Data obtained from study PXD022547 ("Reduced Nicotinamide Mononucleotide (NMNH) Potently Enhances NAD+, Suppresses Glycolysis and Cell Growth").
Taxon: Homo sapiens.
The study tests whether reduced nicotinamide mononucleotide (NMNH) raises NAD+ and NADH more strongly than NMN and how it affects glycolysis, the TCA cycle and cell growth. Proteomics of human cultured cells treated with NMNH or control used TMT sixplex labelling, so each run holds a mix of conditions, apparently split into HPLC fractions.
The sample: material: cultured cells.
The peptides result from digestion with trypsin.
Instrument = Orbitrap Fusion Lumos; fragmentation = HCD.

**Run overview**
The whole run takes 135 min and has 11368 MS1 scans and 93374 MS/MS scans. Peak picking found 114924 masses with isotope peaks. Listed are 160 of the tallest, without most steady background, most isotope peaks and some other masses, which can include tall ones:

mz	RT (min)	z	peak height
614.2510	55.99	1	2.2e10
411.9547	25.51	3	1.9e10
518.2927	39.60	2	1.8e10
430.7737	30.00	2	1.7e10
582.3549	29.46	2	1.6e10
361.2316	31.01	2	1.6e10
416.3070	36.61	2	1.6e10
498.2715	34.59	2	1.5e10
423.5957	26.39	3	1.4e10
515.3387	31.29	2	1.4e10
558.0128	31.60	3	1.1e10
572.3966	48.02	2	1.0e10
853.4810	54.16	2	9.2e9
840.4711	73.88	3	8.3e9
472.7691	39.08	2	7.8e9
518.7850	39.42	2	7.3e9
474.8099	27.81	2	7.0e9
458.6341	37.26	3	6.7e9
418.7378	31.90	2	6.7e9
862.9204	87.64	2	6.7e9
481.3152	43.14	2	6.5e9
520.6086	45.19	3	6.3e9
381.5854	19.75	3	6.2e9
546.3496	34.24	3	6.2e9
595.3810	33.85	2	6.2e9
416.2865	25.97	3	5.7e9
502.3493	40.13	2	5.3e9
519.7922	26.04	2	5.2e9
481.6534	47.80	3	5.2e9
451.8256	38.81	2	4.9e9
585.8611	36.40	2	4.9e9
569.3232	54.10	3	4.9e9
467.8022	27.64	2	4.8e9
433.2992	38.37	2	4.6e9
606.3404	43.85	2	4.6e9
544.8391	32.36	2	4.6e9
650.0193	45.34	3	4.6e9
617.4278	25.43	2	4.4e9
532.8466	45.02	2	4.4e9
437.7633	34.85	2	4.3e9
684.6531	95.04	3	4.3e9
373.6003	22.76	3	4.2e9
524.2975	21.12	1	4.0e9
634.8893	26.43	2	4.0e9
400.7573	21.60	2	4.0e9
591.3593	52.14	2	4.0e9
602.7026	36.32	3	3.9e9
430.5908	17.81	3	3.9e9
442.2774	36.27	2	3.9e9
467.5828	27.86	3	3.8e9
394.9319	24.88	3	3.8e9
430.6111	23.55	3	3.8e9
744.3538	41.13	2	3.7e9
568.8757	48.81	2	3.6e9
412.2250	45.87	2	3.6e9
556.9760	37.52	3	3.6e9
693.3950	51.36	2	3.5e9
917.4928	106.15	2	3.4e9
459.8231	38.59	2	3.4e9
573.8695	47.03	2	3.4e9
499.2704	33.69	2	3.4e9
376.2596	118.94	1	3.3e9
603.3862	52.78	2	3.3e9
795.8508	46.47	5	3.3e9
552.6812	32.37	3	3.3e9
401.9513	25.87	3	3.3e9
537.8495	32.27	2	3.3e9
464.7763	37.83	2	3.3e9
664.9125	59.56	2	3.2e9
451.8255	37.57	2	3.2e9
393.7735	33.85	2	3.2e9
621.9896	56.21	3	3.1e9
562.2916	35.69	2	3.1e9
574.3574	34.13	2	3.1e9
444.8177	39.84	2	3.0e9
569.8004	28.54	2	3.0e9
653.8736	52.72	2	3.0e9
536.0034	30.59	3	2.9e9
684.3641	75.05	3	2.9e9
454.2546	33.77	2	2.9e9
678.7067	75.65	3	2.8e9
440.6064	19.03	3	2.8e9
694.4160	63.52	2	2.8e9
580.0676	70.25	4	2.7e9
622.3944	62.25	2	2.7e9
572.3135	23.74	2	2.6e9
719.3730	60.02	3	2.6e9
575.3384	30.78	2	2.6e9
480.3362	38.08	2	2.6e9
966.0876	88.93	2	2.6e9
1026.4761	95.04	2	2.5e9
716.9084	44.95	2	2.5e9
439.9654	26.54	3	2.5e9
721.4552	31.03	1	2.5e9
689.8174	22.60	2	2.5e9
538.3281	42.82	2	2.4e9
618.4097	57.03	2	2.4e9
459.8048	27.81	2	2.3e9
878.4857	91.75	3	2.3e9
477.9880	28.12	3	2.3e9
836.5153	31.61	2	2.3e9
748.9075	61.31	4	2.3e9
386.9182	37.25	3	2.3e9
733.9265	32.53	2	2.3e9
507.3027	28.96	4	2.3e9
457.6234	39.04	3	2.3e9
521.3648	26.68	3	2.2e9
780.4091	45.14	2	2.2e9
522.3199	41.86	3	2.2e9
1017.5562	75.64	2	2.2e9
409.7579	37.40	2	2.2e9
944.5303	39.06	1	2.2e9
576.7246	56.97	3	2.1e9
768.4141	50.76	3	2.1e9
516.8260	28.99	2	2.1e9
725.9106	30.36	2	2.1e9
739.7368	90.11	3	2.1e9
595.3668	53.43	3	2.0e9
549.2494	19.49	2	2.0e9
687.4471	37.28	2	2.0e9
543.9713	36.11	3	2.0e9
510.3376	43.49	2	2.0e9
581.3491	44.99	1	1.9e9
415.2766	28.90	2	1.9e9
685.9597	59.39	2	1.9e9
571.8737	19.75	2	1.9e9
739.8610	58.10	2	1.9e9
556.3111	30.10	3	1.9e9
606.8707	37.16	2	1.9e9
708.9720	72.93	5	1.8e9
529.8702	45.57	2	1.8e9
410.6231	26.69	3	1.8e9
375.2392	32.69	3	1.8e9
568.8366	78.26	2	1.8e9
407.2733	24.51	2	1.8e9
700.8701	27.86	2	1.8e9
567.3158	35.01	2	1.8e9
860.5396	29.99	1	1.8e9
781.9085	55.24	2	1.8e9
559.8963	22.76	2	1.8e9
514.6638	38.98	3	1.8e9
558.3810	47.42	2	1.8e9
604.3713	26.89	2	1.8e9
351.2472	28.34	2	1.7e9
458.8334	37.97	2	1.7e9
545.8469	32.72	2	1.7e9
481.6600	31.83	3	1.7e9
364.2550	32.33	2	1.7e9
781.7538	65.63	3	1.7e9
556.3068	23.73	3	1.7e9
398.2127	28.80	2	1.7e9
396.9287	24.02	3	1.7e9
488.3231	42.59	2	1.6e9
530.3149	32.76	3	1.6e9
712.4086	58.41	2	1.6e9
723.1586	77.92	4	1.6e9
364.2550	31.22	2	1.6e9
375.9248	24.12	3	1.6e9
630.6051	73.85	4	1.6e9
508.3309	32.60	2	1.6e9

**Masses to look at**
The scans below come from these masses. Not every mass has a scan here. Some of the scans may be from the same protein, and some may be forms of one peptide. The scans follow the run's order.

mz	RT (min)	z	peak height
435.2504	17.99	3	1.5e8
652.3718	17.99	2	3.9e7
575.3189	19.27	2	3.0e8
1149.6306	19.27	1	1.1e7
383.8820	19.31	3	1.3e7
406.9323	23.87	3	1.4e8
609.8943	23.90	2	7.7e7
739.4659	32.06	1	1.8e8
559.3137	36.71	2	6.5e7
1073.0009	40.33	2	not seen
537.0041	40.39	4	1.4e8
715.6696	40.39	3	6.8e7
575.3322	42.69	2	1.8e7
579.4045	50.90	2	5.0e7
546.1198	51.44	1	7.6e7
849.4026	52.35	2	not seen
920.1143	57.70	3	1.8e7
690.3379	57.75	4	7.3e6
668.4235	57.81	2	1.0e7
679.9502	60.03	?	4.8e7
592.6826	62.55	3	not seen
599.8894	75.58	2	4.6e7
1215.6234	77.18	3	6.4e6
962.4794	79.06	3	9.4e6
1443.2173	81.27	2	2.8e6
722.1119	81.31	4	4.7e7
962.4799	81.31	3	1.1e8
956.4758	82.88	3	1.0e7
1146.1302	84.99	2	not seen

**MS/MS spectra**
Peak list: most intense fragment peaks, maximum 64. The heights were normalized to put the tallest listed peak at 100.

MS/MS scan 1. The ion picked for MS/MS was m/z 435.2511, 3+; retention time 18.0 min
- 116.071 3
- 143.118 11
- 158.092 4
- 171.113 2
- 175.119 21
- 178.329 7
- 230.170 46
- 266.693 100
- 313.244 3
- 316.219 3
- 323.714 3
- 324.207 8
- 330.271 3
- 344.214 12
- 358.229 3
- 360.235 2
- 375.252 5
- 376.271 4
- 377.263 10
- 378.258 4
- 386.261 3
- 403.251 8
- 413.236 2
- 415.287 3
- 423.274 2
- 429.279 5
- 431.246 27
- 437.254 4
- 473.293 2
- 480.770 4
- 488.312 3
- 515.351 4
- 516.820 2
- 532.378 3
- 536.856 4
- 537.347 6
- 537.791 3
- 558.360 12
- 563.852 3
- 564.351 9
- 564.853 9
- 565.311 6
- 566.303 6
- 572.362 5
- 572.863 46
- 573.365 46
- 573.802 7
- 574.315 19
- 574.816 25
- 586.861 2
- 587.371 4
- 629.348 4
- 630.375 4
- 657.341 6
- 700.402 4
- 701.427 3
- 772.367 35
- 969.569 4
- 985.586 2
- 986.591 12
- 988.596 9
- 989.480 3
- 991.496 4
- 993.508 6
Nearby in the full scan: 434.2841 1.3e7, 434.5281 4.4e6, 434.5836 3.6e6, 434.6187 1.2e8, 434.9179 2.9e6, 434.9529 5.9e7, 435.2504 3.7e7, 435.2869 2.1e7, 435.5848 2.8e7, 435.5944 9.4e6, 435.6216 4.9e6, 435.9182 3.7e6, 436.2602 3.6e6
Top candidate: [TMT6plex]-NSPEDK[TMT6plex]R, 0.98
What each peak is:
| m/z | ion |
|---|---|
| 175.119 | y1+ |
| 532.378 | y2+ |
| 266.693 | y2++ |
| 324.207 | y3++ |
| 437.254 | y5++ |
| 480.770 | y6++ |
| 344.214 | b1+ |
| 431.246 | b2+ |
| 657.341 | b4+ |
| 772.367 | b5+ |
| 158.092 | y1-NH3+ |
| 515.351 | y2-NH3+ |
| 630.375 | y3-NH3+ |
| 413.236 | b2-H2O+ |
| 316.219 | a1+ |
| 403.251 | a2+ |
| 629.348 | a4+ |
| 230.170 | cleaved tag |

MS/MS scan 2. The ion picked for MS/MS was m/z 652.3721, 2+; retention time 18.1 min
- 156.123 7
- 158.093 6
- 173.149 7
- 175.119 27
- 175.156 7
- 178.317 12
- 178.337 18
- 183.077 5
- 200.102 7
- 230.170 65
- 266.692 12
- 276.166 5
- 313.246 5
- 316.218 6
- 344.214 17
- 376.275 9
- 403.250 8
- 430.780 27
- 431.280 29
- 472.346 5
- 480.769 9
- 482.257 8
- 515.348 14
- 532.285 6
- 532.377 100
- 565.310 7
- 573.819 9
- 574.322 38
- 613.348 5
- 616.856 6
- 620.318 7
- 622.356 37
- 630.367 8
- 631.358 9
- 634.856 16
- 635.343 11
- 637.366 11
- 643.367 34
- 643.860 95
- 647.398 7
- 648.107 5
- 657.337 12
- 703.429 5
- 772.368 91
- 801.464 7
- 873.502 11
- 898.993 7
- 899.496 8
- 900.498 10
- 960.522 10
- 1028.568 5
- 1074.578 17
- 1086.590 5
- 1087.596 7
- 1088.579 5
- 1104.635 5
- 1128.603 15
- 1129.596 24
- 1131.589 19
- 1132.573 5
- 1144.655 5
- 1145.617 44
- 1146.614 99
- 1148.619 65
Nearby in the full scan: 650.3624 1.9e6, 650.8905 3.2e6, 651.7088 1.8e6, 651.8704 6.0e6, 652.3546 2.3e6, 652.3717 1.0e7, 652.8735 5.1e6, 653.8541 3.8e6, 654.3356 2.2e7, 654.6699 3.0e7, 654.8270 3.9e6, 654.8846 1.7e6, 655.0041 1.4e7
Same neutral mass as scan 1, in a different charge state and at about the same time. The peaks in common include scan 1's b1+, b4+, b5+, y1+, y2+ and y6++.
Top candidate: [TMT6plex]-NSPEDK[TMT6plex]R, 0.90
What each peak is:
| m/z | ion |
|---|---|
| 175.119 | y1+ |
| 532.377 | y2+ |
| 647.398 | y3+ |
| 873.502 | y5+ |
| 960.522 | y6+ |
| 480.769 | y6++ |
| 344.214 | b1+ |
| 657.337 | b4+ |
| 772.368 | b5+ |
| 565.310 | b6++ |
| 158.093 | y1-NH3+ |
| 515.348 | y2-NH3+ |
| 630.367 | y3-NH3+ |
| 316.218 | a1+ |
| 403.250 | a2+ |
| 643.367 | precursor-H2O++ |
| 643.860 | precursor-NH3++ |
| 230.170 | cleaved tag |

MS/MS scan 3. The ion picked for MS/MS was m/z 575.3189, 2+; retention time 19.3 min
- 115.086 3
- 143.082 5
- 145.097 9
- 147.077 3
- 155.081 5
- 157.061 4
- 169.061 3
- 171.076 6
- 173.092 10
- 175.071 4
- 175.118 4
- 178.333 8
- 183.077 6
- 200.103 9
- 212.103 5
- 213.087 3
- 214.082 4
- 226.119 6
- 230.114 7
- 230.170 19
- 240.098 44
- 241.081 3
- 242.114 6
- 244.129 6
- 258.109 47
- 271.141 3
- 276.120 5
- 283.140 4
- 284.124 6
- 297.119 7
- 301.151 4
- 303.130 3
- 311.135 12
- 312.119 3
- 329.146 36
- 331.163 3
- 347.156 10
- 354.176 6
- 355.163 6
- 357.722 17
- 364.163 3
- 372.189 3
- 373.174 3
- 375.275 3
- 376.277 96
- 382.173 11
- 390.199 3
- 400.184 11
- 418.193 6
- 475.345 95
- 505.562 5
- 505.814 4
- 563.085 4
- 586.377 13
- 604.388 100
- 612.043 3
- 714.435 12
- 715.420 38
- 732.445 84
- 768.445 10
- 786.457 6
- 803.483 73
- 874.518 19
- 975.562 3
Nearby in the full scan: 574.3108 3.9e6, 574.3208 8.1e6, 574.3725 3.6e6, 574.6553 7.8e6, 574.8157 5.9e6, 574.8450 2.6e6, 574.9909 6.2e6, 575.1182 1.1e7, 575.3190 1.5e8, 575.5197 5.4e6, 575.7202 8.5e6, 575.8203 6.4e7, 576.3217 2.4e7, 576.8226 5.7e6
Top candidate: SSTAAQEVK[TMT6plex], 0.99
What each peak is:
| m/z | ion |
|---|---|
| 376.277 | y1+ |
| 475.345 | y2+ |
| 604.388 | y3+ |
| 732.445 | y4+ |
| 803.483 | y5+ |
| 874.518 | y6+ |
| 975.562 | y7+ |
| 175.071 | b2+ |
| 276.120 | b3+ |
| 347.156 | b4+ |
| 418.193 | b5+ |
| 586.377 | y3-H2O+ |
| 714.435 | y4-H2O+ |
| 715.420 | y4-NH3+ |
| 357.722 | y4-H2O++ |
| 786.457 | y5-NH3+ |
| 157.061 | b2-H2O+ |
| 258.109 | b3-H2O+ |
| 329.146 | b4-H2O+ |
| 400.184 | b5-H2O+ |
| 147.077 | a2+ |
| 390.199 | a5+ |
| 115.086 | internal AA-CO |
| 143.082 | internal AA |
| 145.097 | internal TA-CO |
| 155.081 | internal TA-H2O |
| 173.092 | internal TA |
| 200.103 | internal AQ |
| 226.119 | internal TAA-H2O |
| 244.129 | internal TAA |
| 271.141 | internal AAQ |
| 331.163 | internal STAA |
| 372.189 | internal TAAQ |
| 230.170 | cleaved tag |

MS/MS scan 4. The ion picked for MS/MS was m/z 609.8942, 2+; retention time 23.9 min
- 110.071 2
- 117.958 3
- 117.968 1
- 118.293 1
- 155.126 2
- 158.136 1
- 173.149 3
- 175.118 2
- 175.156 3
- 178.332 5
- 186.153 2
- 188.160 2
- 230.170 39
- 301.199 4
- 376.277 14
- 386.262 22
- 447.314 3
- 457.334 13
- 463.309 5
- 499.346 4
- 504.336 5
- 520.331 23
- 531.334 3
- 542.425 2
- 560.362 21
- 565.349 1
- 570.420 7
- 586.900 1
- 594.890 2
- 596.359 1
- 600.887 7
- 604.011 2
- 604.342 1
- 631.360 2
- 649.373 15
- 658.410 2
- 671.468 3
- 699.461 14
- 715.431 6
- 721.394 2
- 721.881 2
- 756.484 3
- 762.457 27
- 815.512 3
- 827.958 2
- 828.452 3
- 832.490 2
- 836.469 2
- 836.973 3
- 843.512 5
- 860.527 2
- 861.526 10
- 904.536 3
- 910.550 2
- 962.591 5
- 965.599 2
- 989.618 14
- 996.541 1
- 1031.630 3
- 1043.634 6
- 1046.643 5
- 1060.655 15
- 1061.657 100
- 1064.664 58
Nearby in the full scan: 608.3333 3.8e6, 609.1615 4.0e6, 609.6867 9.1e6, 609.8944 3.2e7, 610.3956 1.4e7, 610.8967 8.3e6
Top candidate: VK[TMT6plex]LEGSK[TMT6plex], 0.99
What each peak is:
| m/z | ion |
|---|---|
| 376.277 | y1+ |
| 463.309 | y2+ |
| 520.331 | y3+ |
| 649.373 | y4+ |
| 762.457 | y5+ |
| 560.362 | y6++ |
| 457.334 | b2+ |
| 570.420 | b3+ |
| 699.461 | b4+ |
| 756.484 | b5+ |
| 843.512 | b6+ |
| 631.360 | y4-H2O+ |
| 542.425 | a3+ |
| 671.468 | a4+ |
| 600.887 | precursor-H2O++ |
| 230.170 | cleaved tag |

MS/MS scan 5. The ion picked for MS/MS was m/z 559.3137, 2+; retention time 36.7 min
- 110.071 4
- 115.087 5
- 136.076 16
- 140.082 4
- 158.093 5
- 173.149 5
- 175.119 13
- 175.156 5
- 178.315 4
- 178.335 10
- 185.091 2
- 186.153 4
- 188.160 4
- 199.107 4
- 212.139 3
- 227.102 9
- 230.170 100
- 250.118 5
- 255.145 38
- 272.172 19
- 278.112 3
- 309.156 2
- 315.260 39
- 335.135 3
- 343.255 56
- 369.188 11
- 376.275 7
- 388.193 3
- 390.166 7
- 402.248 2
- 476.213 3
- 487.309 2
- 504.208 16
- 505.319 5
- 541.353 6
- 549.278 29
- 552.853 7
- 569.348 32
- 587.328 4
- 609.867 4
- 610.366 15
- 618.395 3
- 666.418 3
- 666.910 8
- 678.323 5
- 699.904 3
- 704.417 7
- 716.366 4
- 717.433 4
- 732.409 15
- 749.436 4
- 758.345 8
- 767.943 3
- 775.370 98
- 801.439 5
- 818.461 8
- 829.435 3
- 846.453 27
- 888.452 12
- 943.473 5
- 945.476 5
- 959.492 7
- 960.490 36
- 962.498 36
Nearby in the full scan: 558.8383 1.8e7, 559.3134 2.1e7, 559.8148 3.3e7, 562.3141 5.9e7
Top candidate: [TMT6plex]-LPEYNPR, 0.99
What each peak is:
| m/z | ion |
|---|---|
| 175.119 | y1+ |
| 272.172 | y2+ |
| 549.278 | y4+ |
| 678.323 | y5+ |
| 775.370 | y6+ |
| 388.193 | y6++ |
| 343.255 | b1+ |
| 569.348 | b3+ |
| 732.409 | b4+ |
| 846.453 | b5+ |
| 158.093 | y1-NH3+ |
| 255.145 | y2-NH3+ |
| 369.188 | y3-NH3+ |
| 758.345 | y6-NH3+ |
| 829.435 | b5-NH3+ |
| 315.260 | a1+ |
| 541.353 | a3+ |
| 704.417 | a4+ |
| 818.461 | a5+ |
| 199.107 | internal PE-CO |
| 227.102 | internal PE |
| 250.118 | internal YN-CO |
| 278.112 | internal YN |
| 390.166 | internal PEY |
| 504.208 | internal PEYN |
| 136.076 | immonium Y |
| 230.170 | cleaved tag |

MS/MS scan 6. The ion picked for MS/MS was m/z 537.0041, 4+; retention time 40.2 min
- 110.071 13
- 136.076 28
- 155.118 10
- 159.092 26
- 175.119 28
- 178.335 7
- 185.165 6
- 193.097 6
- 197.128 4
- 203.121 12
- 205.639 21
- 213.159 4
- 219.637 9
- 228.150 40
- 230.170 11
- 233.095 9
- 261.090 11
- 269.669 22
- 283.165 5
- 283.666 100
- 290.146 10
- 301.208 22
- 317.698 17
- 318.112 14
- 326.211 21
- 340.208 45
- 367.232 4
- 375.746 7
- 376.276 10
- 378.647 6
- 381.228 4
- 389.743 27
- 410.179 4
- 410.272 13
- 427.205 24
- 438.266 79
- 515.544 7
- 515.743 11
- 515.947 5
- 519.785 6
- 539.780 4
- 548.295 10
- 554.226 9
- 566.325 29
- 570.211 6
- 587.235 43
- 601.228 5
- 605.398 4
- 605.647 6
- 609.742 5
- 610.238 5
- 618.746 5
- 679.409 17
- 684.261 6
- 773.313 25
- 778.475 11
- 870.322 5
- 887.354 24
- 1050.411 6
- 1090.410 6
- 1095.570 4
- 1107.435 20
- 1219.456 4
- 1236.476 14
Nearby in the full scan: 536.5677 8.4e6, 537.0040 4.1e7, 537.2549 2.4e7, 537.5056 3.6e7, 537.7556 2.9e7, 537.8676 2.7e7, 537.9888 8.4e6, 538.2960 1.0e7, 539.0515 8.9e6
Top candidate: [TMT6plex]-AHQLVMEGYNWC[Carbamidomethyl]HDR, 0.99
What each peak is:
| m/z | ion |
|---|---|
| 175.119 | y1+ |
| 290.146 | y2+ |
| 427.205 | y3+ |
| 587.235 | y4+ |
| 773.313 | y5+ |
| 887.354 | y6+ |
| 1107.435 | y8+ |
| 554.226 | y8++ |
| 1236.476 | y9+ |
| 618.746 | y9++ |
| 684.261 | y10++ |
| 301.208 | b1+ |
| 438.266 | b2+ |
| 219.637 | b2++ |
| 566.325 | b3+ |
| 283.666 | b3++ |
| 679.409 | b4+ |
| 340.208 | b4++ |
| 778.475 | b5+ |
| 389.743 | b5++ |
| 519.785 | b7++ |
| 548.295 | b8++ |
| 410.179 | y3-NH3+ |
| 570.211 | y4-NH3+ |
| 378.647 | y5-NH3++ |
| 1090.410 | y8-NH3+ |
| 1219.456 | y9-NH3+ |
| 609.742 | y9-H2O++ |
| 610.238 | y9-NH3++ |
| 381.228 | b5-NH3++ |
| 539.780 | b8-NH3++ |
| 410.272 | a2+ |
| 185.165 | internal LV-CO |
| 213.159 | internal LV |
| 233.095 | internal ME-CO |
| 261.090 | internal ME |
| 318.112 | internal MEG |
| 110.071 | immonium H |
| 136.076 | immonium Y |
| 159.092 | immonium W |
| 230.170 | cleaved tag |

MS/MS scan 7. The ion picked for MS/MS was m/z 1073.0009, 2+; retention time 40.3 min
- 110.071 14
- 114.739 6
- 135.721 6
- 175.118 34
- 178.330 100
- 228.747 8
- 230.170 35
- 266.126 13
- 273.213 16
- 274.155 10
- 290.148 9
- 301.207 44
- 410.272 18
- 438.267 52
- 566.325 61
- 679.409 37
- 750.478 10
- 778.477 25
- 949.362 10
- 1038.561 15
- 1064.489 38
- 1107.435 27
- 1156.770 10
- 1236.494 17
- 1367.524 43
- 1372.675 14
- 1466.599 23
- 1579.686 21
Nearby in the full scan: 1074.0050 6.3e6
The same neutral mass as scan 6, in a different charge state and at about the same time. Shared peaks include that scan's b2+, b3+, b4+, b5+, y1+, y2+, y8+ and y9+.
Top candidate: [TMT6plex]-AHQLVMEGYNWC[Carbamidomethyl]HDR, 0.99
What each peak is:
| m/z | ion |
|---|---|
| 175.118 | y1+ |
| 290.148 | y2+ |
| 1107.435 | y8+ |
| 1236.494 | y9+ |
| 1367.524 | y10+ |
| 1466.599 | y11+ |
| 1579.686 | y12+ |
| 301.207 | b1+ |
| 438.267 | b2+ |
| 566.325 | b3+ |
| 679.409 | b4+ |
| 778.477 | b5+ |
| 1038.561 | b7+ |
| 1372.675 | b10+ |
| 273.213 | a1+ |
| 410.272 | a2+ |
| 750.478 | a5+ |
| 1064.489 | precursor-NH3++ |
| 266.126 | internal HQ |
| 110.071 | immonium H |
| 230.170 | cleaved tag |

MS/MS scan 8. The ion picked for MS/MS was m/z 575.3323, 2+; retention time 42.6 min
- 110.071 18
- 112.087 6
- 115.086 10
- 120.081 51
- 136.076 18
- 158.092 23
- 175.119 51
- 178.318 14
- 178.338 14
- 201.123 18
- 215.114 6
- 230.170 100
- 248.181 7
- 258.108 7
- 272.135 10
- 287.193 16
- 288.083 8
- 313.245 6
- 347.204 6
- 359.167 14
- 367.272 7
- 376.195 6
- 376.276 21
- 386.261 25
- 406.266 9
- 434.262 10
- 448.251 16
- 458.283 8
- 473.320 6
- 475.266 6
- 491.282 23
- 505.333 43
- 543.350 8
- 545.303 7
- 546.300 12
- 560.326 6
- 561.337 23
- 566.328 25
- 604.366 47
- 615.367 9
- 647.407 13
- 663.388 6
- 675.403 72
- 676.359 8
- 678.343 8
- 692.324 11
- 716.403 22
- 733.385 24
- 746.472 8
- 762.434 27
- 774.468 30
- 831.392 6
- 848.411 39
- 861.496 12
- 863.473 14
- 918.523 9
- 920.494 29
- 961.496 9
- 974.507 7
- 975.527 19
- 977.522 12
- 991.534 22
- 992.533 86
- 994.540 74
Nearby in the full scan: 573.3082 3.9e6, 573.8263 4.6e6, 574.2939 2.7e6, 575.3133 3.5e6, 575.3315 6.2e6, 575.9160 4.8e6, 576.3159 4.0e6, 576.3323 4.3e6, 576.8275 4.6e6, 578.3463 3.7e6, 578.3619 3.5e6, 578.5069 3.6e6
Top candidate: [TMT6plex]-GFGIAVSGGR, 0.99
What each peak is:
| m/z | ion |
|---|---|
| 175.119 | y1+ |
| 376.195 | y4+ |
| 475.266 | y5+ |
| 546.300 | y6+ |
| 716.403 | y8+ |
| 863.473 | y9+ |
| 287.193 | b1+ |
| 434.262 | b2+ |
| 491.282 | b3+ |
| 604.366 | b4+ |
| 675.403 | b5+ |
| 774.468 | b6+ |
| 861.496 | b7+ |
| 918.523 | b8+ |
| 158.092 | y1-NH3+ |
| 215.114 | y2-NH3+ |
| 272.135 | y3-NH3+ |
| 359.167 | y4-NH3+ |
| 406.266 | a2+ |
| 647.407 | a5+ |
| 746.472 | a6+ |
| 566.328 | precursor-H2O++ |
| 112.087 | immonium R-NH3 |
| 120.081 | immonium F |
| 230.170 | cleaved tag |

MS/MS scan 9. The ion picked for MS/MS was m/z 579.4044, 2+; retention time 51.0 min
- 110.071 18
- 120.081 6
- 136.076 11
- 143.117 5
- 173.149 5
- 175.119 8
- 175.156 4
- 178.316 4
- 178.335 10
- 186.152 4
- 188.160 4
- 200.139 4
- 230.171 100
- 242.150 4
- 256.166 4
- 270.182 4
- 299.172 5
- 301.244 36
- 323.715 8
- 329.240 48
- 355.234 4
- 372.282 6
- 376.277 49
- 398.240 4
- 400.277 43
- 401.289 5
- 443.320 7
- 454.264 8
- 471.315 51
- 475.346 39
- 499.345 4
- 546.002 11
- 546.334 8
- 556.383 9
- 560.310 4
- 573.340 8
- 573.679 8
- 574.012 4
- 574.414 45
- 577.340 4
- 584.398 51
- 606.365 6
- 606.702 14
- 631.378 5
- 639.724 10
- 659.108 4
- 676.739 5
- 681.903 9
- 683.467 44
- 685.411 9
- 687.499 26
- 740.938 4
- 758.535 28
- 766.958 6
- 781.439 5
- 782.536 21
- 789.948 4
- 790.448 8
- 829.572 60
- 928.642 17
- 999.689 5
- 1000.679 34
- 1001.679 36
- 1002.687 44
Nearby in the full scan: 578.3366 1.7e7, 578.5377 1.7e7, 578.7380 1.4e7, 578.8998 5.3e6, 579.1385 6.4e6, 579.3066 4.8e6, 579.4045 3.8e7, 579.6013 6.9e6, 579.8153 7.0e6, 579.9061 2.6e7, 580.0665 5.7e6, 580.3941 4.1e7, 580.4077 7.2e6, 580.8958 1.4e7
Top candidate: [TMT6plex]-VAAIVVK[TMT6plex], 0.99
What each peak is:
| m/z | ion |
|---|---|
| 376.277 | y1+ |
| 475.346 | y2+ |
| 574.414 | y3+ |
| 687.499 | y4+ |
| 758.535 | y5+ |
| 829.572 | y6+ |
| 329.240 | b1+ |
| 400.277 | b2+ |
| 471.315 | b3+ |
| 584.398 | b4+ |
| 683.467 | b5+ |
| 782.536 | b6+ |
| 301.244 | a1+ |
| 372.282 | a2+ |
| 443.320 | a3+ |
| 256.166 | internal AAI |
| 355.234 | internal AAIV |
| 230.171 | cleaved tag |

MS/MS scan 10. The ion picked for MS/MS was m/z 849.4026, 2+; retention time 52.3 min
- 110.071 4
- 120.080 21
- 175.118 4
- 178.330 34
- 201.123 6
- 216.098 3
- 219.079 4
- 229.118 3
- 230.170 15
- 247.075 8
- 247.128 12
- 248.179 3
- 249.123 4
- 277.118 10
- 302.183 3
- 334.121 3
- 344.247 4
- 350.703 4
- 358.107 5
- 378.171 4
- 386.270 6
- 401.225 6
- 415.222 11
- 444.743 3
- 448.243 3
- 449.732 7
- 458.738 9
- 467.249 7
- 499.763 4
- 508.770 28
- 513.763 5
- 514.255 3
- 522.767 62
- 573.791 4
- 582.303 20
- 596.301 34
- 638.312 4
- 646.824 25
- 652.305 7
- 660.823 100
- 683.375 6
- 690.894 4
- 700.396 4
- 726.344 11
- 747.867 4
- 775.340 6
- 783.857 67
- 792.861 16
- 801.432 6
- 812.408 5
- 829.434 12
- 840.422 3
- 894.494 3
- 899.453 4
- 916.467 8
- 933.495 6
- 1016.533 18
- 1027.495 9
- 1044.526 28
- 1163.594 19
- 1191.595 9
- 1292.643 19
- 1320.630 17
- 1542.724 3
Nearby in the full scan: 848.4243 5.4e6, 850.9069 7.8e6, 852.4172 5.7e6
Top candidate: [TMT6plex]-RAGGEESQFEMDI, 0.99
What each peak is:
| m/z | ion |
|---|---|
| 247.128 | y2+ |
| 378.171 | y3+ |
| 386.270 | b1+ |
| 700.396 | b5+ |
| 829.434 | b6+ |
| 415.222 | b6++ |
| 916.467 | b7+ |
| 458.738 | b7++ |
| 1044.526 | b8+ |
| 522.767 | b8++ |
| 1191.595 | b9+ |
| 596.301 | b9++ |
| 1320.630 | b10+ |
| 660.823 | b10++ |
| 726.344 | b11++ |
| 783.857 | b12++ |
| 229.118 | y2-H2O+ |
| 812.408 | b6-NH3+ |
| 449.732 | b7-H2O++ |
| 1027.495 | b8-NH3+ |
| 513.763 | b8-H2O++ |
| 514.255 | b8-NH3++ |
| 652.305 | b10-NH3++ |
| 775.340 | b12-NH3++ |
| 1016.533 | a8+ |
| 1163.594 | a9+ |
| 1292.643 | a10+ |
| 216.098 | internal SQ |
| 219.079 | internal MD-CO |
| 247.075 | internal MD |
| 249.123 | internal FE-CO |
| 277.118 | internal FE |
| 120.080 | immonium F |
| 230.170 | cleaved tag |

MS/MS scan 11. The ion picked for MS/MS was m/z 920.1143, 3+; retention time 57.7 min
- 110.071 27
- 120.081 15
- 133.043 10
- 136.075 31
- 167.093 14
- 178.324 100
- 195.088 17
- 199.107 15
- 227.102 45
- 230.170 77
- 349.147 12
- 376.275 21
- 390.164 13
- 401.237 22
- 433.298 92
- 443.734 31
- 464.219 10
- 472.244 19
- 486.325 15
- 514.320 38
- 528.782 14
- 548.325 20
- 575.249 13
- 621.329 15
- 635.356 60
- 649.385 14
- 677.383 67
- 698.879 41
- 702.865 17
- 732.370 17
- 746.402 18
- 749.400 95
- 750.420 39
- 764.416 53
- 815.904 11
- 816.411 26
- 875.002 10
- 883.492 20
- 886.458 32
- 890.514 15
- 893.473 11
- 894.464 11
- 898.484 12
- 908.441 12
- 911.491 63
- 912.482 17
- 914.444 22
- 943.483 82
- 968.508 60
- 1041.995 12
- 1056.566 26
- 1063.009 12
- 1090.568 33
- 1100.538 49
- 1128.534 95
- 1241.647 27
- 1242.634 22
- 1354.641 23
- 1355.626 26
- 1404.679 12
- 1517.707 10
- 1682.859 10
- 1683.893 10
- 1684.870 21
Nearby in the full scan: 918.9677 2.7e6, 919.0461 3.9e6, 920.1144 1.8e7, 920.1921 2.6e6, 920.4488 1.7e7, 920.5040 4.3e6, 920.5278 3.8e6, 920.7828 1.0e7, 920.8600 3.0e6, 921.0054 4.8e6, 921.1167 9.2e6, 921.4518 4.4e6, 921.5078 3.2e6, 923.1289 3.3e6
Top candidate: [TMT6plex]-GNLYSFGC[Carbamidomethyl]PEYGQLGHNSDGK[TMT6plex], 0.99
What each peak is:
| m/z | ion |
|---|---|
| 376.275 | y1+ |
| 433.298 | y2+ |
| 548.325 | y3+ |
| 635.356 | y4+ |
| 749.400 | y5+ |
| 886.458 | y6+ |
| 443.734 | y6++ |
| 943.483 | y7+ |
| 472.244 | y7++ |
| 1056.566 | y8+ |
| 528.782 | y8++ |
| 1241.647 | y10+ |
| 621.329 | y10++ |
| 702.865 | y11++ |
| 815.904 | y13++ |
| 401.237 | b2+ |
| 514.320 | b3+ |
| 677.383 | b4+ |
| 764.416 | b5+ |
| 911.491 | b6+ |
| 968.508 | b7+ |
| 1128.534 | b8+ |
| 1354.641 | b10+ |
| 1517.707 | b11+ |
| 732.370 | y5-NH3+ |
| 746.402 | b5-H2O+ |
| 893.473 | b6-H2O+ |
| 894.464 | b6-NH3+ |
| 486.325 | a3+ |
| 649.385 | a4+ |
| 883.492 | a6+ |
| 1100.538 | a8+ |
| 914.444 | precursor-NH3+++ |
| 167.093 | internal GH-CO |
| 195.088 | internal GH |
| 199.107 | internal PE-CO |
| 227.102 | internal PE |
| 390.164 | internal PEY |
| 575.249 | internal PEYGQ |
| 110.071 | immonium H |
| 120.081 | immonium F |
| 133.043 | immonium C(cam) |
| 136.075 | immonium Y |
| 230.170 | cleaved tag |

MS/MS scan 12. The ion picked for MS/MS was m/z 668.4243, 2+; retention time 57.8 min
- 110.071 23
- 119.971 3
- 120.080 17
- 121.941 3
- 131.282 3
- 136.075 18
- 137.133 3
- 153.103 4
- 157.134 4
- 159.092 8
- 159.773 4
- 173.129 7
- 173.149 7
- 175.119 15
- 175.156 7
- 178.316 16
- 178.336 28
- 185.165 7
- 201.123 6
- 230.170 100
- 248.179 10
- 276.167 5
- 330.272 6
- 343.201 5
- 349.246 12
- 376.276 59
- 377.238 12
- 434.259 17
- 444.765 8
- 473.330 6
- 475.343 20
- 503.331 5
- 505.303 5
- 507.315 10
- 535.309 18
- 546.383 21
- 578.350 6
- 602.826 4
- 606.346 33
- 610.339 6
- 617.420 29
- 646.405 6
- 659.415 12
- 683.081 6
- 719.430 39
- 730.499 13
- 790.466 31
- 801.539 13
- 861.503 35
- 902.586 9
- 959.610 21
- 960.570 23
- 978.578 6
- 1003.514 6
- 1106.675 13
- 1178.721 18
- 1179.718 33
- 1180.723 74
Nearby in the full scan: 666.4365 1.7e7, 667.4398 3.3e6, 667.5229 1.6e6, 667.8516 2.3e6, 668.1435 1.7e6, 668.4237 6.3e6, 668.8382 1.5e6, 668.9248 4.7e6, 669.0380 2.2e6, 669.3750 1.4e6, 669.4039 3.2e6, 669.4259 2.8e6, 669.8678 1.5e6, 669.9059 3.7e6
Top candidate: [TMT6plex]-FGTAIAAVK[TMT6plex], 0.99
What each peak is:
| m/z | ion |
|---|---|
| 376.276 | y1+ |
| 475.343 | y2+ |
| 546.383 | y3+ |
| 617.420 | y4+ |
| 730.499 | y5+ |
| 801.539 | y6+ |
| 902.586 | y7+ |
| 959.610 | y8+ |
| 377.238 | b1+ |
| 434.259 | b2+ |
| 535.309 | b3+ |
| 606.346 | b4+ |
| 719.430 | b5+ |
| 790.466 | b6+ |
| 861.503 | b7+ |
| 960.570 | b8+ |
| 349.246 | a1+ |
| 507.315 | a3+ |
| 578.350 | a4+ |
| 659.415 | precursor-H2O++ |
| 120.080 | immonium F |
| 230.170 | cleaved tag |

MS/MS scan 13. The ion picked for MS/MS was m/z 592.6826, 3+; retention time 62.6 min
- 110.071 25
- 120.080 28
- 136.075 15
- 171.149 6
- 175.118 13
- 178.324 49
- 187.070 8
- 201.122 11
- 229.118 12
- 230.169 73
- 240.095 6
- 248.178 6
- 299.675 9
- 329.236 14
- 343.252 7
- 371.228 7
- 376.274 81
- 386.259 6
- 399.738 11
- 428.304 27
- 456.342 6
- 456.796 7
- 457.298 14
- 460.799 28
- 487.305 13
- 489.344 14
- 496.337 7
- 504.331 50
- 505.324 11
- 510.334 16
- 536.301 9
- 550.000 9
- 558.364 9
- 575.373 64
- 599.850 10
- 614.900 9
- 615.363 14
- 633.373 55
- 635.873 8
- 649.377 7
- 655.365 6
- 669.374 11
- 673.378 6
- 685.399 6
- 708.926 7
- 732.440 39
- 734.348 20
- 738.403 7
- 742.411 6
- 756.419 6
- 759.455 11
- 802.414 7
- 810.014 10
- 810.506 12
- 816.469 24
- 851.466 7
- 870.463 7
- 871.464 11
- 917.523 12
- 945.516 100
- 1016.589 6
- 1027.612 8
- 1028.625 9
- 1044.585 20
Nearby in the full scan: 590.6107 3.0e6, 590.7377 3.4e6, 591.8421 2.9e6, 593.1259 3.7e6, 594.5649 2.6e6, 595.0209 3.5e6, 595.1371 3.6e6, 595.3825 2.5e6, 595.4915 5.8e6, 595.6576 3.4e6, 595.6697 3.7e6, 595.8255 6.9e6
Top candidate: [TMT6plex]-VVFPSGEVVEQK[TMT6plex], 0.99
What each peak is:
| m/z | ion |
|---|---|
| 376.274 | y1+ |
| 504.331 | y2+ |
| 633.373 | y3+ |
| 732.440 | y4+ |
| 329.236 | b1+ |
| 428.304 | b2+ |
| 575.373 | b3+ |
| 759.455 | b5+ |
| 816.469 | b6+ |
| 945.516 | b7+ |
| 1044.585 | b8+ |
| 487.305 | y2-NH3+ |
| 615.363 | y3-H2O+ |
| 917.523 | a7+ |
| 1016.589 | a8+ |
| 187.070 | internal GE |
| 201.122 | internal EV-CO |
| 229.118 | internal EV |
| 120.080 | immonium F |
| 230.169 | cleaved tag |

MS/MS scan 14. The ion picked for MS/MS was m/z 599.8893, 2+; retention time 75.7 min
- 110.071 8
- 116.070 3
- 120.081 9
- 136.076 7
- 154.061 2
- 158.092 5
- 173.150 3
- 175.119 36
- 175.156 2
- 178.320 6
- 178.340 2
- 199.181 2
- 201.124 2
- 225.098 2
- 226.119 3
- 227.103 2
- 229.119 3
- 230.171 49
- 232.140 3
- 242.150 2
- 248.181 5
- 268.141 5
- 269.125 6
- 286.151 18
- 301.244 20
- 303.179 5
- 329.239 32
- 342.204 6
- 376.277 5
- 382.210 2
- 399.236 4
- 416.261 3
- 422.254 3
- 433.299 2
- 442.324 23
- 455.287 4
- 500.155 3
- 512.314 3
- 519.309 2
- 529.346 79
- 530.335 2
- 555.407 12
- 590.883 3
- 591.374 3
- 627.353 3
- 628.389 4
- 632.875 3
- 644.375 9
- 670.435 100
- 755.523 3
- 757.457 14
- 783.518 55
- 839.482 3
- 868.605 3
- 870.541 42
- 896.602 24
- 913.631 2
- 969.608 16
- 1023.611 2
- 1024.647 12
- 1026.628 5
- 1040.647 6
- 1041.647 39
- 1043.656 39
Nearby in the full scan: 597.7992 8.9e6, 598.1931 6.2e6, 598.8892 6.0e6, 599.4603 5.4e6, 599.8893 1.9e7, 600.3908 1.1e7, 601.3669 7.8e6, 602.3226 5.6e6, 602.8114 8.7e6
Top candidate: [TMT6plex]-VLIDLIQR, 0.90 / [TMT6plex]-VLLDILQR, 0.05
These differ only by I and L, which have the same mass.
What each peak is for the leading candidate:
| m/z | ion |
|---|---|
| 175.119 | y1+ |
| 303.179 | y2+ |
| 416.261 | y3+ |
| 529.346 | y4+ |
| 644.375 | y5+ |
| 757.457 | y6+ |
| 870.541 | y7+ |
| 329.239 | b1+ |
| 442.324 | b2+ |
| 555.407 | b3+ |
| 670.435 | b4+ |
| 783.518 | b5+ |
| 896.602 | b6+ |
| 158.092 | y1-NH3+ |
| 286.151 | y2-NH3+ |
| 399.236 | y3-NH3+ |
| 512.314 | y4-NH3+ |
| 627.353 | y5-NH3+ |
| 301.244 | a1+ |
| 755.523 | a5+ |
| 868.605 | a6+ |
| 590.883 | precursor-H2O++ |
| 591.374 | precursor-NH3++ |
| 201.124 | internal ID-CO |
| 229.119 | internal ID |
| 242.150 | internal IQ |
| 342.204 | internal LID |
| 455.287 | internal LIDL |
| 230.171 | cleaved tag |

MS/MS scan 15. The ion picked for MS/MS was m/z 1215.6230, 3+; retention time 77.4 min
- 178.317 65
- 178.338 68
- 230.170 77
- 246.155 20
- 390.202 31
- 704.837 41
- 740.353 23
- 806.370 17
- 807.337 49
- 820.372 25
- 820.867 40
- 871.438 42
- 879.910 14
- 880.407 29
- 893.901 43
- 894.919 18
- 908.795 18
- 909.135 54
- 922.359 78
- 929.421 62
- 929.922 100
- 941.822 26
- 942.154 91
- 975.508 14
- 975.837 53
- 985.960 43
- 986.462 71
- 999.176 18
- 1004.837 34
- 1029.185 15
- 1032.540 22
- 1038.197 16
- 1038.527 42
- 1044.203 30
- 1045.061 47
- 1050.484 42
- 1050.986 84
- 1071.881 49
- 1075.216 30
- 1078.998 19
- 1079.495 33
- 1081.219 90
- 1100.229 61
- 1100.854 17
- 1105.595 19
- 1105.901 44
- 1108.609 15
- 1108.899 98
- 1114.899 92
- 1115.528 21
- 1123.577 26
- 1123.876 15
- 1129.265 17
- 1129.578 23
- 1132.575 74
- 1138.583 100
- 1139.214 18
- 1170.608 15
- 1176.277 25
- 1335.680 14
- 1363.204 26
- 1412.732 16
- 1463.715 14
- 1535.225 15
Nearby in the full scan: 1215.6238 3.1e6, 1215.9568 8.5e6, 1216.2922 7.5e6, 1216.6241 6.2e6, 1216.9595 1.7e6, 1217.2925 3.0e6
Top candidate: unassigned

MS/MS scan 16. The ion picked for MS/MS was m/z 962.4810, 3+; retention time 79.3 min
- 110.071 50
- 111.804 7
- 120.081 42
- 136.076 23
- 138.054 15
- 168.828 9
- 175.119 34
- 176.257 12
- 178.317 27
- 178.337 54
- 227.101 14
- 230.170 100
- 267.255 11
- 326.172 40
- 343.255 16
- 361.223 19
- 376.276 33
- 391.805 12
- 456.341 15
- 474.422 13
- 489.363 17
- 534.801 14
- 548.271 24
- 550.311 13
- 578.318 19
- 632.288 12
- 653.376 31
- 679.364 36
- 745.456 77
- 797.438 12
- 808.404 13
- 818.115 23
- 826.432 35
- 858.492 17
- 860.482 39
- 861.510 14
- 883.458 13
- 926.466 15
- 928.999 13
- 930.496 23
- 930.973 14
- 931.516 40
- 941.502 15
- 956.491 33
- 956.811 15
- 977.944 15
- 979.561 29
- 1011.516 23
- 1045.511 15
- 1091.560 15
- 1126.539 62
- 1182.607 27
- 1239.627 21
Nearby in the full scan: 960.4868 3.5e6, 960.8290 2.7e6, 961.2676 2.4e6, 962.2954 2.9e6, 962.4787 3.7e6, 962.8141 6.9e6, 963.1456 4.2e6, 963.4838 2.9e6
Top candidate: [TMT6plex]-GAGYTFGQDISETFNHAN[Deamidated]GLTLVSR, 0.99
What each peak is:
| m/z | ion |
|---|---|
| 175.119 | y1+ |
| 361.223 | y3+ |
| 745.456 | y7+ |
| 860.482 | y8+ |
| 931.516 | y9+ |
| 534.801 | y10++ |
| 1182.607 | y11+ |
| 578.318 | b4+ |
| 679.364 | b5+ |
| 826.432 | b6+ |
| 883.458 | b7+ |
| 1011.516 | b8+ |
| 1126.539 | b9+ |
| 1239.627 | b10+ |
| 977.944 | b16++ |
| 808.404 | b6-H2O+ |
| 956.491 | precursor-H2O+++ |
| 956.811 | precursor-NH3+++ |
| 110.071 | immonium H |
| 120.081 | immonium F |
| 136.076 | immonium Y |
| 230.170 | cleaved tag |

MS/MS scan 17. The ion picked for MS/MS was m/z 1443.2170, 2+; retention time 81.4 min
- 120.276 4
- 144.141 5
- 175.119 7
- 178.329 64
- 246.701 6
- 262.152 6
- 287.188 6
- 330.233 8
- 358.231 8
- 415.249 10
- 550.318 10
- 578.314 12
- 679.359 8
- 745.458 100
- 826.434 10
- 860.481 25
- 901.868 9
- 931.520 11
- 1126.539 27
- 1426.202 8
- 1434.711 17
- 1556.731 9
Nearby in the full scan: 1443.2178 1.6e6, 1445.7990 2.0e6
Same neutral mass as scan 16, in a different charge state, but 2 min later. Shared peaks include that scan's b4+, b5+, b6+, b9+, y1+, y7+, y8+ and y9+.
Top candidate: [TMT6plex]-GAGYTFGQDISETFNHAN[Deamidated]GLTLVSR, 0.90
What each peak is:
| m/z | ion |
|---|---|
| 175.119 | y1+ |
| 262.152 | y2+ |
| 745.458 | y7+ |
| 860.481 | y8+ |
| 931.520 | y9+ |
| 287.188 | b1+ |
| 358.231 | b2+ |
| 415.249 | b3+ |
| 578.314 | b4+ |
| 679.359 | b5+ |
| 826.434 | b6+ |
| 1126.539 | b9+ |
| 1556.731 | b13+ |
| 330.233 | a2+ |
| 550.318 | a4+ |
| 1434.711 | precursor-NH3++ |

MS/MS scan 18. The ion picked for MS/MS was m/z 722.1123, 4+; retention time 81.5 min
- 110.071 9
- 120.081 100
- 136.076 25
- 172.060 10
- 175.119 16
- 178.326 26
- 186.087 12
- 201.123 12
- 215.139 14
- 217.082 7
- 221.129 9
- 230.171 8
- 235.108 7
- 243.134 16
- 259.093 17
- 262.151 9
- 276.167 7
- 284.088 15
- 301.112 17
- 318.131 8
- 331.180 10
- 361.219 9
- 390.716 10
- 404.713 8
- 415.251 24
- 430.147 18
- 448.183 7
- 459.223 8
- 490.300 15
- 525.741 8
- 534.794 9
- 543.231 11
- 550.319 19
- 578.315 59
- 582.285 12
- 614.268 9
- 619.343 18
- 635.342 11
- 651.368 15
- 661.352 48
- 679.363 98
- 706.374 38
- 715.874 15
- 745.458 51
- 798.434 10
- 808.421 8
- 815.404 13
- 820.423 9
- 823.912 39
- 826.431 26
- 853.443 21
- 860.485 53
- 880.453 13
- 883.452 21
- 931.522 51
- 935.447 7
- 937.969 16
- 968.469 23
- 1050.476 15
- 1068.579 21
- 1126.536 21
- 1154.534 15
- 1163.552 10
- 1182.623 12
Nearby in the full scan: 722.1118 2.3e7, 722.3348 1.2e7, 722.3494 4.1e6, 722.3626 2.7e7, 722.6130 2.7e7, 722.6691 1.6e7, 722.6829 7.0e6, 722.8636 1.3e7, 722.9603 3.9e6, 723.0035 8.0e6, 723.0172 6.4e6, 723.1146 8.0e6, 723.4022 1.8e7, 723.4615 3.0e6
The same neutral mass as scan 17, at another charge and at about the same time. Shared peaks include that scan's b5+, b6+, b9+, y1+, y2+, y7+, y8+ and y9+.
Top candidate: [TMT6plex]-GAGYTFGQDISETFNHAN[Deamidated]GLTLVSR, 0.99
What each peak is:
| m/z | ion |
|---|---|
| 175.119 | y1+ |
| 262.151 | y2+ |
| 361.219 | y3+ |
| 745.458 | y7+ |
| 860.485 | y8+ |
| 931.522 | y9+ |
| 1068.579 | y10+ |
| 534.794 | y10++ |
| 1182.623 | y11+ |
| 715.874 | y13++ |
| 823.912 | y15++ |
| 880.453 | y16++ |
| 937.969 | y17++ |
| 415.251 | b3+ |
| 578.315 | b4+ |
| 679.363 | b5+ |
| 826.431 | b6+ |
| 883.452 | b7+ |
| 1126.536 | b9+ |
| 815.404 | y15-NH3++ |
| 661.352 | b5-H2O+ |
| 808.421 | b6-H2O+ |
| 550.319 | a4+ |
| 651.368 | a5+ |
| 798.434 | a6+ |
| 186.087 | internal GQ |
| 201.123 | internal IS |
| 215.139 | internal LT |
| 217.082 | internal SE |
| 318.131 | internal SET |
| 448.183 | internal FGQD |
| 110.071 | immonium H |
| 120.081 | immonium F |
| 136.076 | immonium Y |
| 230.171 | cleaved tag |

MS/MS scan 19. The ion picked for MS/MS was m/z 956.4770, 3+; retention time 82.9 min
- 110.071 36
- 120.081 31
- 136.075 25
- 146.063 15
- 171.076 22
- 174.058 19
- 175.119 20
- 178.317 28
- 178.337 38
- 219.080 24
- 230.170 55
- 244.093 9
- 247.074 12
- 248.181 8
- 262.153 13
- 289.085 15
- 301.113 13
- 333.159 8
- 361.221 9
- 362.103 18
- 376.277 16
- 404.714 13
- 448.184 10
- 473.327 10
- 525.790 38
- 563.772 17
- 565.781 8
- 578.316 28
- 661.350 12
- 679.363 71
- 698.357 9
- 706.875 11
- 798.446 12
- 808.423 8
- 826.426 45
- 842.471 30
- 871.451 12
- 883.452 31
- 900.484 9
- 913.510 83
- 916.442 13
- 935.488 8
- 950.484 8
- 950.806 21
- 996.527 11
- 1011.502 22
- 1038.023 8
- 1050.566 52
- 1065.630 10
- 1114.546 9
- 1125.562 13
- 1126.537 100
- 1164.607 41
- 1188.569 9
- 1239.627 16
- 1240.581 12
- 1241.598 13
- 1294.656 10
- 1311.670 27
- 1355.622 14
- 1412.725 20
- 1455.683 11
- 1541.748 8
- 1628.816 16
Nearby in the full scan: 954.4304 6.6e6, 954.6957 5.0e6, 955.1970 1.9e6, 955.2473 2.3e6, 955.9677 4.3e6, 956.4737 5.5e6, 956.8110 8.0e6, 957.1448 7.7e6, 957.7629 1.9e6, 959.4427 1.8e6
Compared with scan 17, the neutral mass is about 18.01 Da lighter. Shared peaks include scan 17's b4+, b5+, b6+, b9+, y1+ and y2+. Moved by the same mass: scan 17's y8+ to 842.471, y9+ to 913.510.
Top candidate: [TMT6plex]-GAGYTFGQDISETFNHAN[Ammonia-loss]GLTLVSR, 0.70
What each peak is:
| m/z | ion |
|---|---|
| 175.119 | y1+ |
| 262.153 | y2+ |
| 361.221 | y3+ |
| 842.471 | y8+ |
| 913.510 | y9+ |
| 1050.566 | y10+ |
| 525.790 | y10++ |
| 1164.607 | y11+ |
| 1311.670 | y12+ |
| 1412.725 | y13+ |
| 706.875 | y13++ |
| 1541.748 | y14+ |
| 1628.816 | y15+ |
| 871.451 | y16++ |
| 578.316 | b4+ |
| 679.363 | b5+ |
| 826.426 | b6+ |
| 883.452 | b7+ |
| 1011.502 | b8+ |
| 1126.537 | b9+ |
| 1239.627 | b10+ |
| 1455.683 | b12+ |
| 1294.656 | y12-NH3+ |
| 698.357 | y13-NH3++ |
| 661.350 | b5-H2O+ |
| 808.423 | b6-H2O+ |
| 1188.569 | b21-H2O++ |
| 950.484 | precursor-H2O+++ |
| 950.806 | precursor-NH3+++ |
| 244.093 | internal QD |
| 301.113 | internal GQD |
| 448.184 | internal FGQD |
| 110.071 | immonium H |
| 120.081 | immonium F |
| 136.075 | immonium Y |
| 230.170 | cleaved tag |

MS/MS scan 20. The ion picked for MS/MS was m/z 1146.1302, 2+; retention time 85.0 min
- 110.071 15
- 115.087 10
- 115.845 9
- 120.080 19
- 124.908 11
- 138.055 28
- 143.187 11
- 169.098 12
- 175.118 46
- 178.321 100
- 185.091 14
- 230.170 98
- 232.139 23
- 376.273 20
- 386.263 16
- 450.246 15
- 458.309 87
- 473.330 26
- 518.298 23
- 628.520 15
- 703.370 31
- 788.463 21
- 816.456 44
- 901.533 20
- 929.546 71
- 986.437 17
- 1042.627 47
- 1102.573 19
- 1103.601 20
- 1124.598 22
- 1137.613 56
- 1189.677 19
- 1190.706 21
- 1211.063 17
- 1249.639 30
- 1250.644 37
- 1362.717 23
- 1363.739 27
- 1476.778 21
Top candidate: C[Carbamidomethyl]K[TMT6plex]GQLLIFGATNWDLIGR, 0.99
What each peak is:
| m/z | ion |
|---|---|
| 175.118 | y1+ |
| 232.139 | y2+ |
| 458.309 | y4+ |
| 1102.573 | y10+ |
| 1249.639 | y11+ |
| 1362.717 | y12+ |
| 518.298 | b2+ |
| 703.370 | b4+ |
| 816.456 | b5+ |
| 929.546 | b6+ |
| 1042.627 | b7+ |
| 1189.677 | b8+ |
| 788.463 | a5+ |
| 1137.613 | precursor-NH3++ |
| 120.080 | immonium F |
| 230.170 | cleaved tag |
| 1250.644 | y11+ 13C |

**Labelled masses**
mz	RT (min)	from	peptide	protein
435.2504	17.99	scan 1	[TMT6plex]-NSPEDK[TMT6plex]R	EIF4EBP1
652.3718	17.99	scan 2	[TMT6plex]-NSPEDK[TMT6plex]R	EIF4EBP1
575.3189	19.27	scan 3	SSTAAQEVK[TMT6plex]	RCC2
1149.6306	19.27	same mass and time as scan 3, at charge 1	SSTAAQEVK[TMT6plex]	RCC2
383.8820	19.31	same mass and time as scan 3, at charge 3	SSTAAQEVK[TMT6plex]	RCC2
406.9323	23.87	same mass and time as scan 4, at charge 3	VK[TMT6plex]LEGSK[TMT6plex]	RCC2
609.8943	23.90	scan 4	VK[TMT6plex]LEGSK[TMT6plex]	RCC2
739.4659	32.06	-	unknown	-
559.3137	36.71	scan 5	[TMT6plex]-LPEYNPR	RCC2
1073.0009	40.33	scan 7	[TMT6plex]-AHQLVMEGYNWC[Carbamidomethyl]HDR	PPP2CA (or a close relative)
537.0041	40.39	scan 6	[TMT6plex]-AHQLVMEGYNWC[Carbamidomethyl]HDR	PPP2CA (or a close relative)
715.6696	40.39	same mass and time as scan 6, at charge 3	[TMT6plex]-AHQLVMEGYNWC[Carbamidomethyl]HDR	PPP2CA (or a close relative)
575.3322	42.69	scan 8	[TMT6plex]-GFGIAVSGGR	TJP2
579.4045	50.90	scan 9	[TMT6plex]-VAAIVVK[TMT6plex]	TJP2
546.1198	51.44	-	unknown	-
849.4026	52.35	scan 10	[TMT6plex]-RAGGEESQFEMDI	EIF4EBP1
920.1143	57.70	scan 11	[TMT6plex]-GNLYSFGC[Carbamidomethyl]PEYGQLGHNSDGK[TMT6plex]	RCC2
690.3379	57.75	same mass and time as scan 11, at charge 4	[TMT6plex]-GNLYSFGC[Carbamidomethyl]PEYGQLGHNSDGK[TMT6plex]	RCC2
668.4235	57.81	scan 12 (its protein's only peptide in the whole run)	[TMT6plex]-FGTAIAAVK[TMT6plex]	ITGA1 (rests on one peptide)
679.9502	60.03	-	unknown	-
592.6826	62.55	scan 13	[TMT6plex]-VVFPSGEVVEQK[TMT6plex]	MRM3
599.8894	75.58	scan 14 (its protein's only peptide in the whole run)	[TMT6plex]-VLIDLIQR	TAOK1 (or a close relative) (rests on one peptide)
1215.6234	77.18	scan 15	unknown	-
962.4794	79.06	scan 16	[TMT6plex]-GAGYTFGQDISETFNHAN[Deamidated]GLTLVSR	PPP2CA (or a close relative)
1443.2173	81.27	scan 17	[TMT6plex]-GAGYTFGQDISETFNHAN[Deamidated]GLTLVSR	PPP2CA (or a close relative)
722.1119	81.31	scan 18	[TMT6plex]-GAGYTFGQDISETFNHAN[Deamidated]GLTLVSR	PPP2CA (or a close relative)
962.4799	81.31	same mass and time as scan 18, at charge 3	[TMT6plex]-GAGYTFGQDISETFNHAN[Deamidated]GLTLVSR	PPP2CA (or a close relative)
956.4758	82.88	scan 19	[TMT6plex]-GAGYTFGQDISETFNHAN[Ammonia-loss]GLTLVSR (uncertain)	PPP2CA (or a close relative), if the peptide is right
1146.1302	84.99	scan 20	C[Carbamidomethyl]K[TMT6plex]GQLLIFGATNWDLIGR	RCC2

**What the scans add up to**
- Scans 1, 2 and 10: 2 peptides of Eukaryotic translation initiation factor 4E-binding protein 1 (EIF4EBP1, Q13541). These scans cover residues 100-118 of its 118 residues.
- Scans 3, 4, 5, 11 and 20: 5 peptides of Protein RCC2 (RCC2, Q9P258). These scans cover residues 95-119, 273-293, 471-479 and 514-520 of its 522 residues.
- Scans 6, 7, 16, 17 and 18: 2 peptides of Serine/threonine-protein phosphatase 2A catalytic subunit alpha isoform (PPP2CA, P67775). These scans cover residues 215-254 of its 309 residues. Each could also come from a close relative. Scan 19 may belong here too.
- Scans 8 and 9: 2 peptides of Tight junction protein 2 (TJP2, Q9UDY2). These scans cover residues 43-52 and 111-117 of its 1190 residues.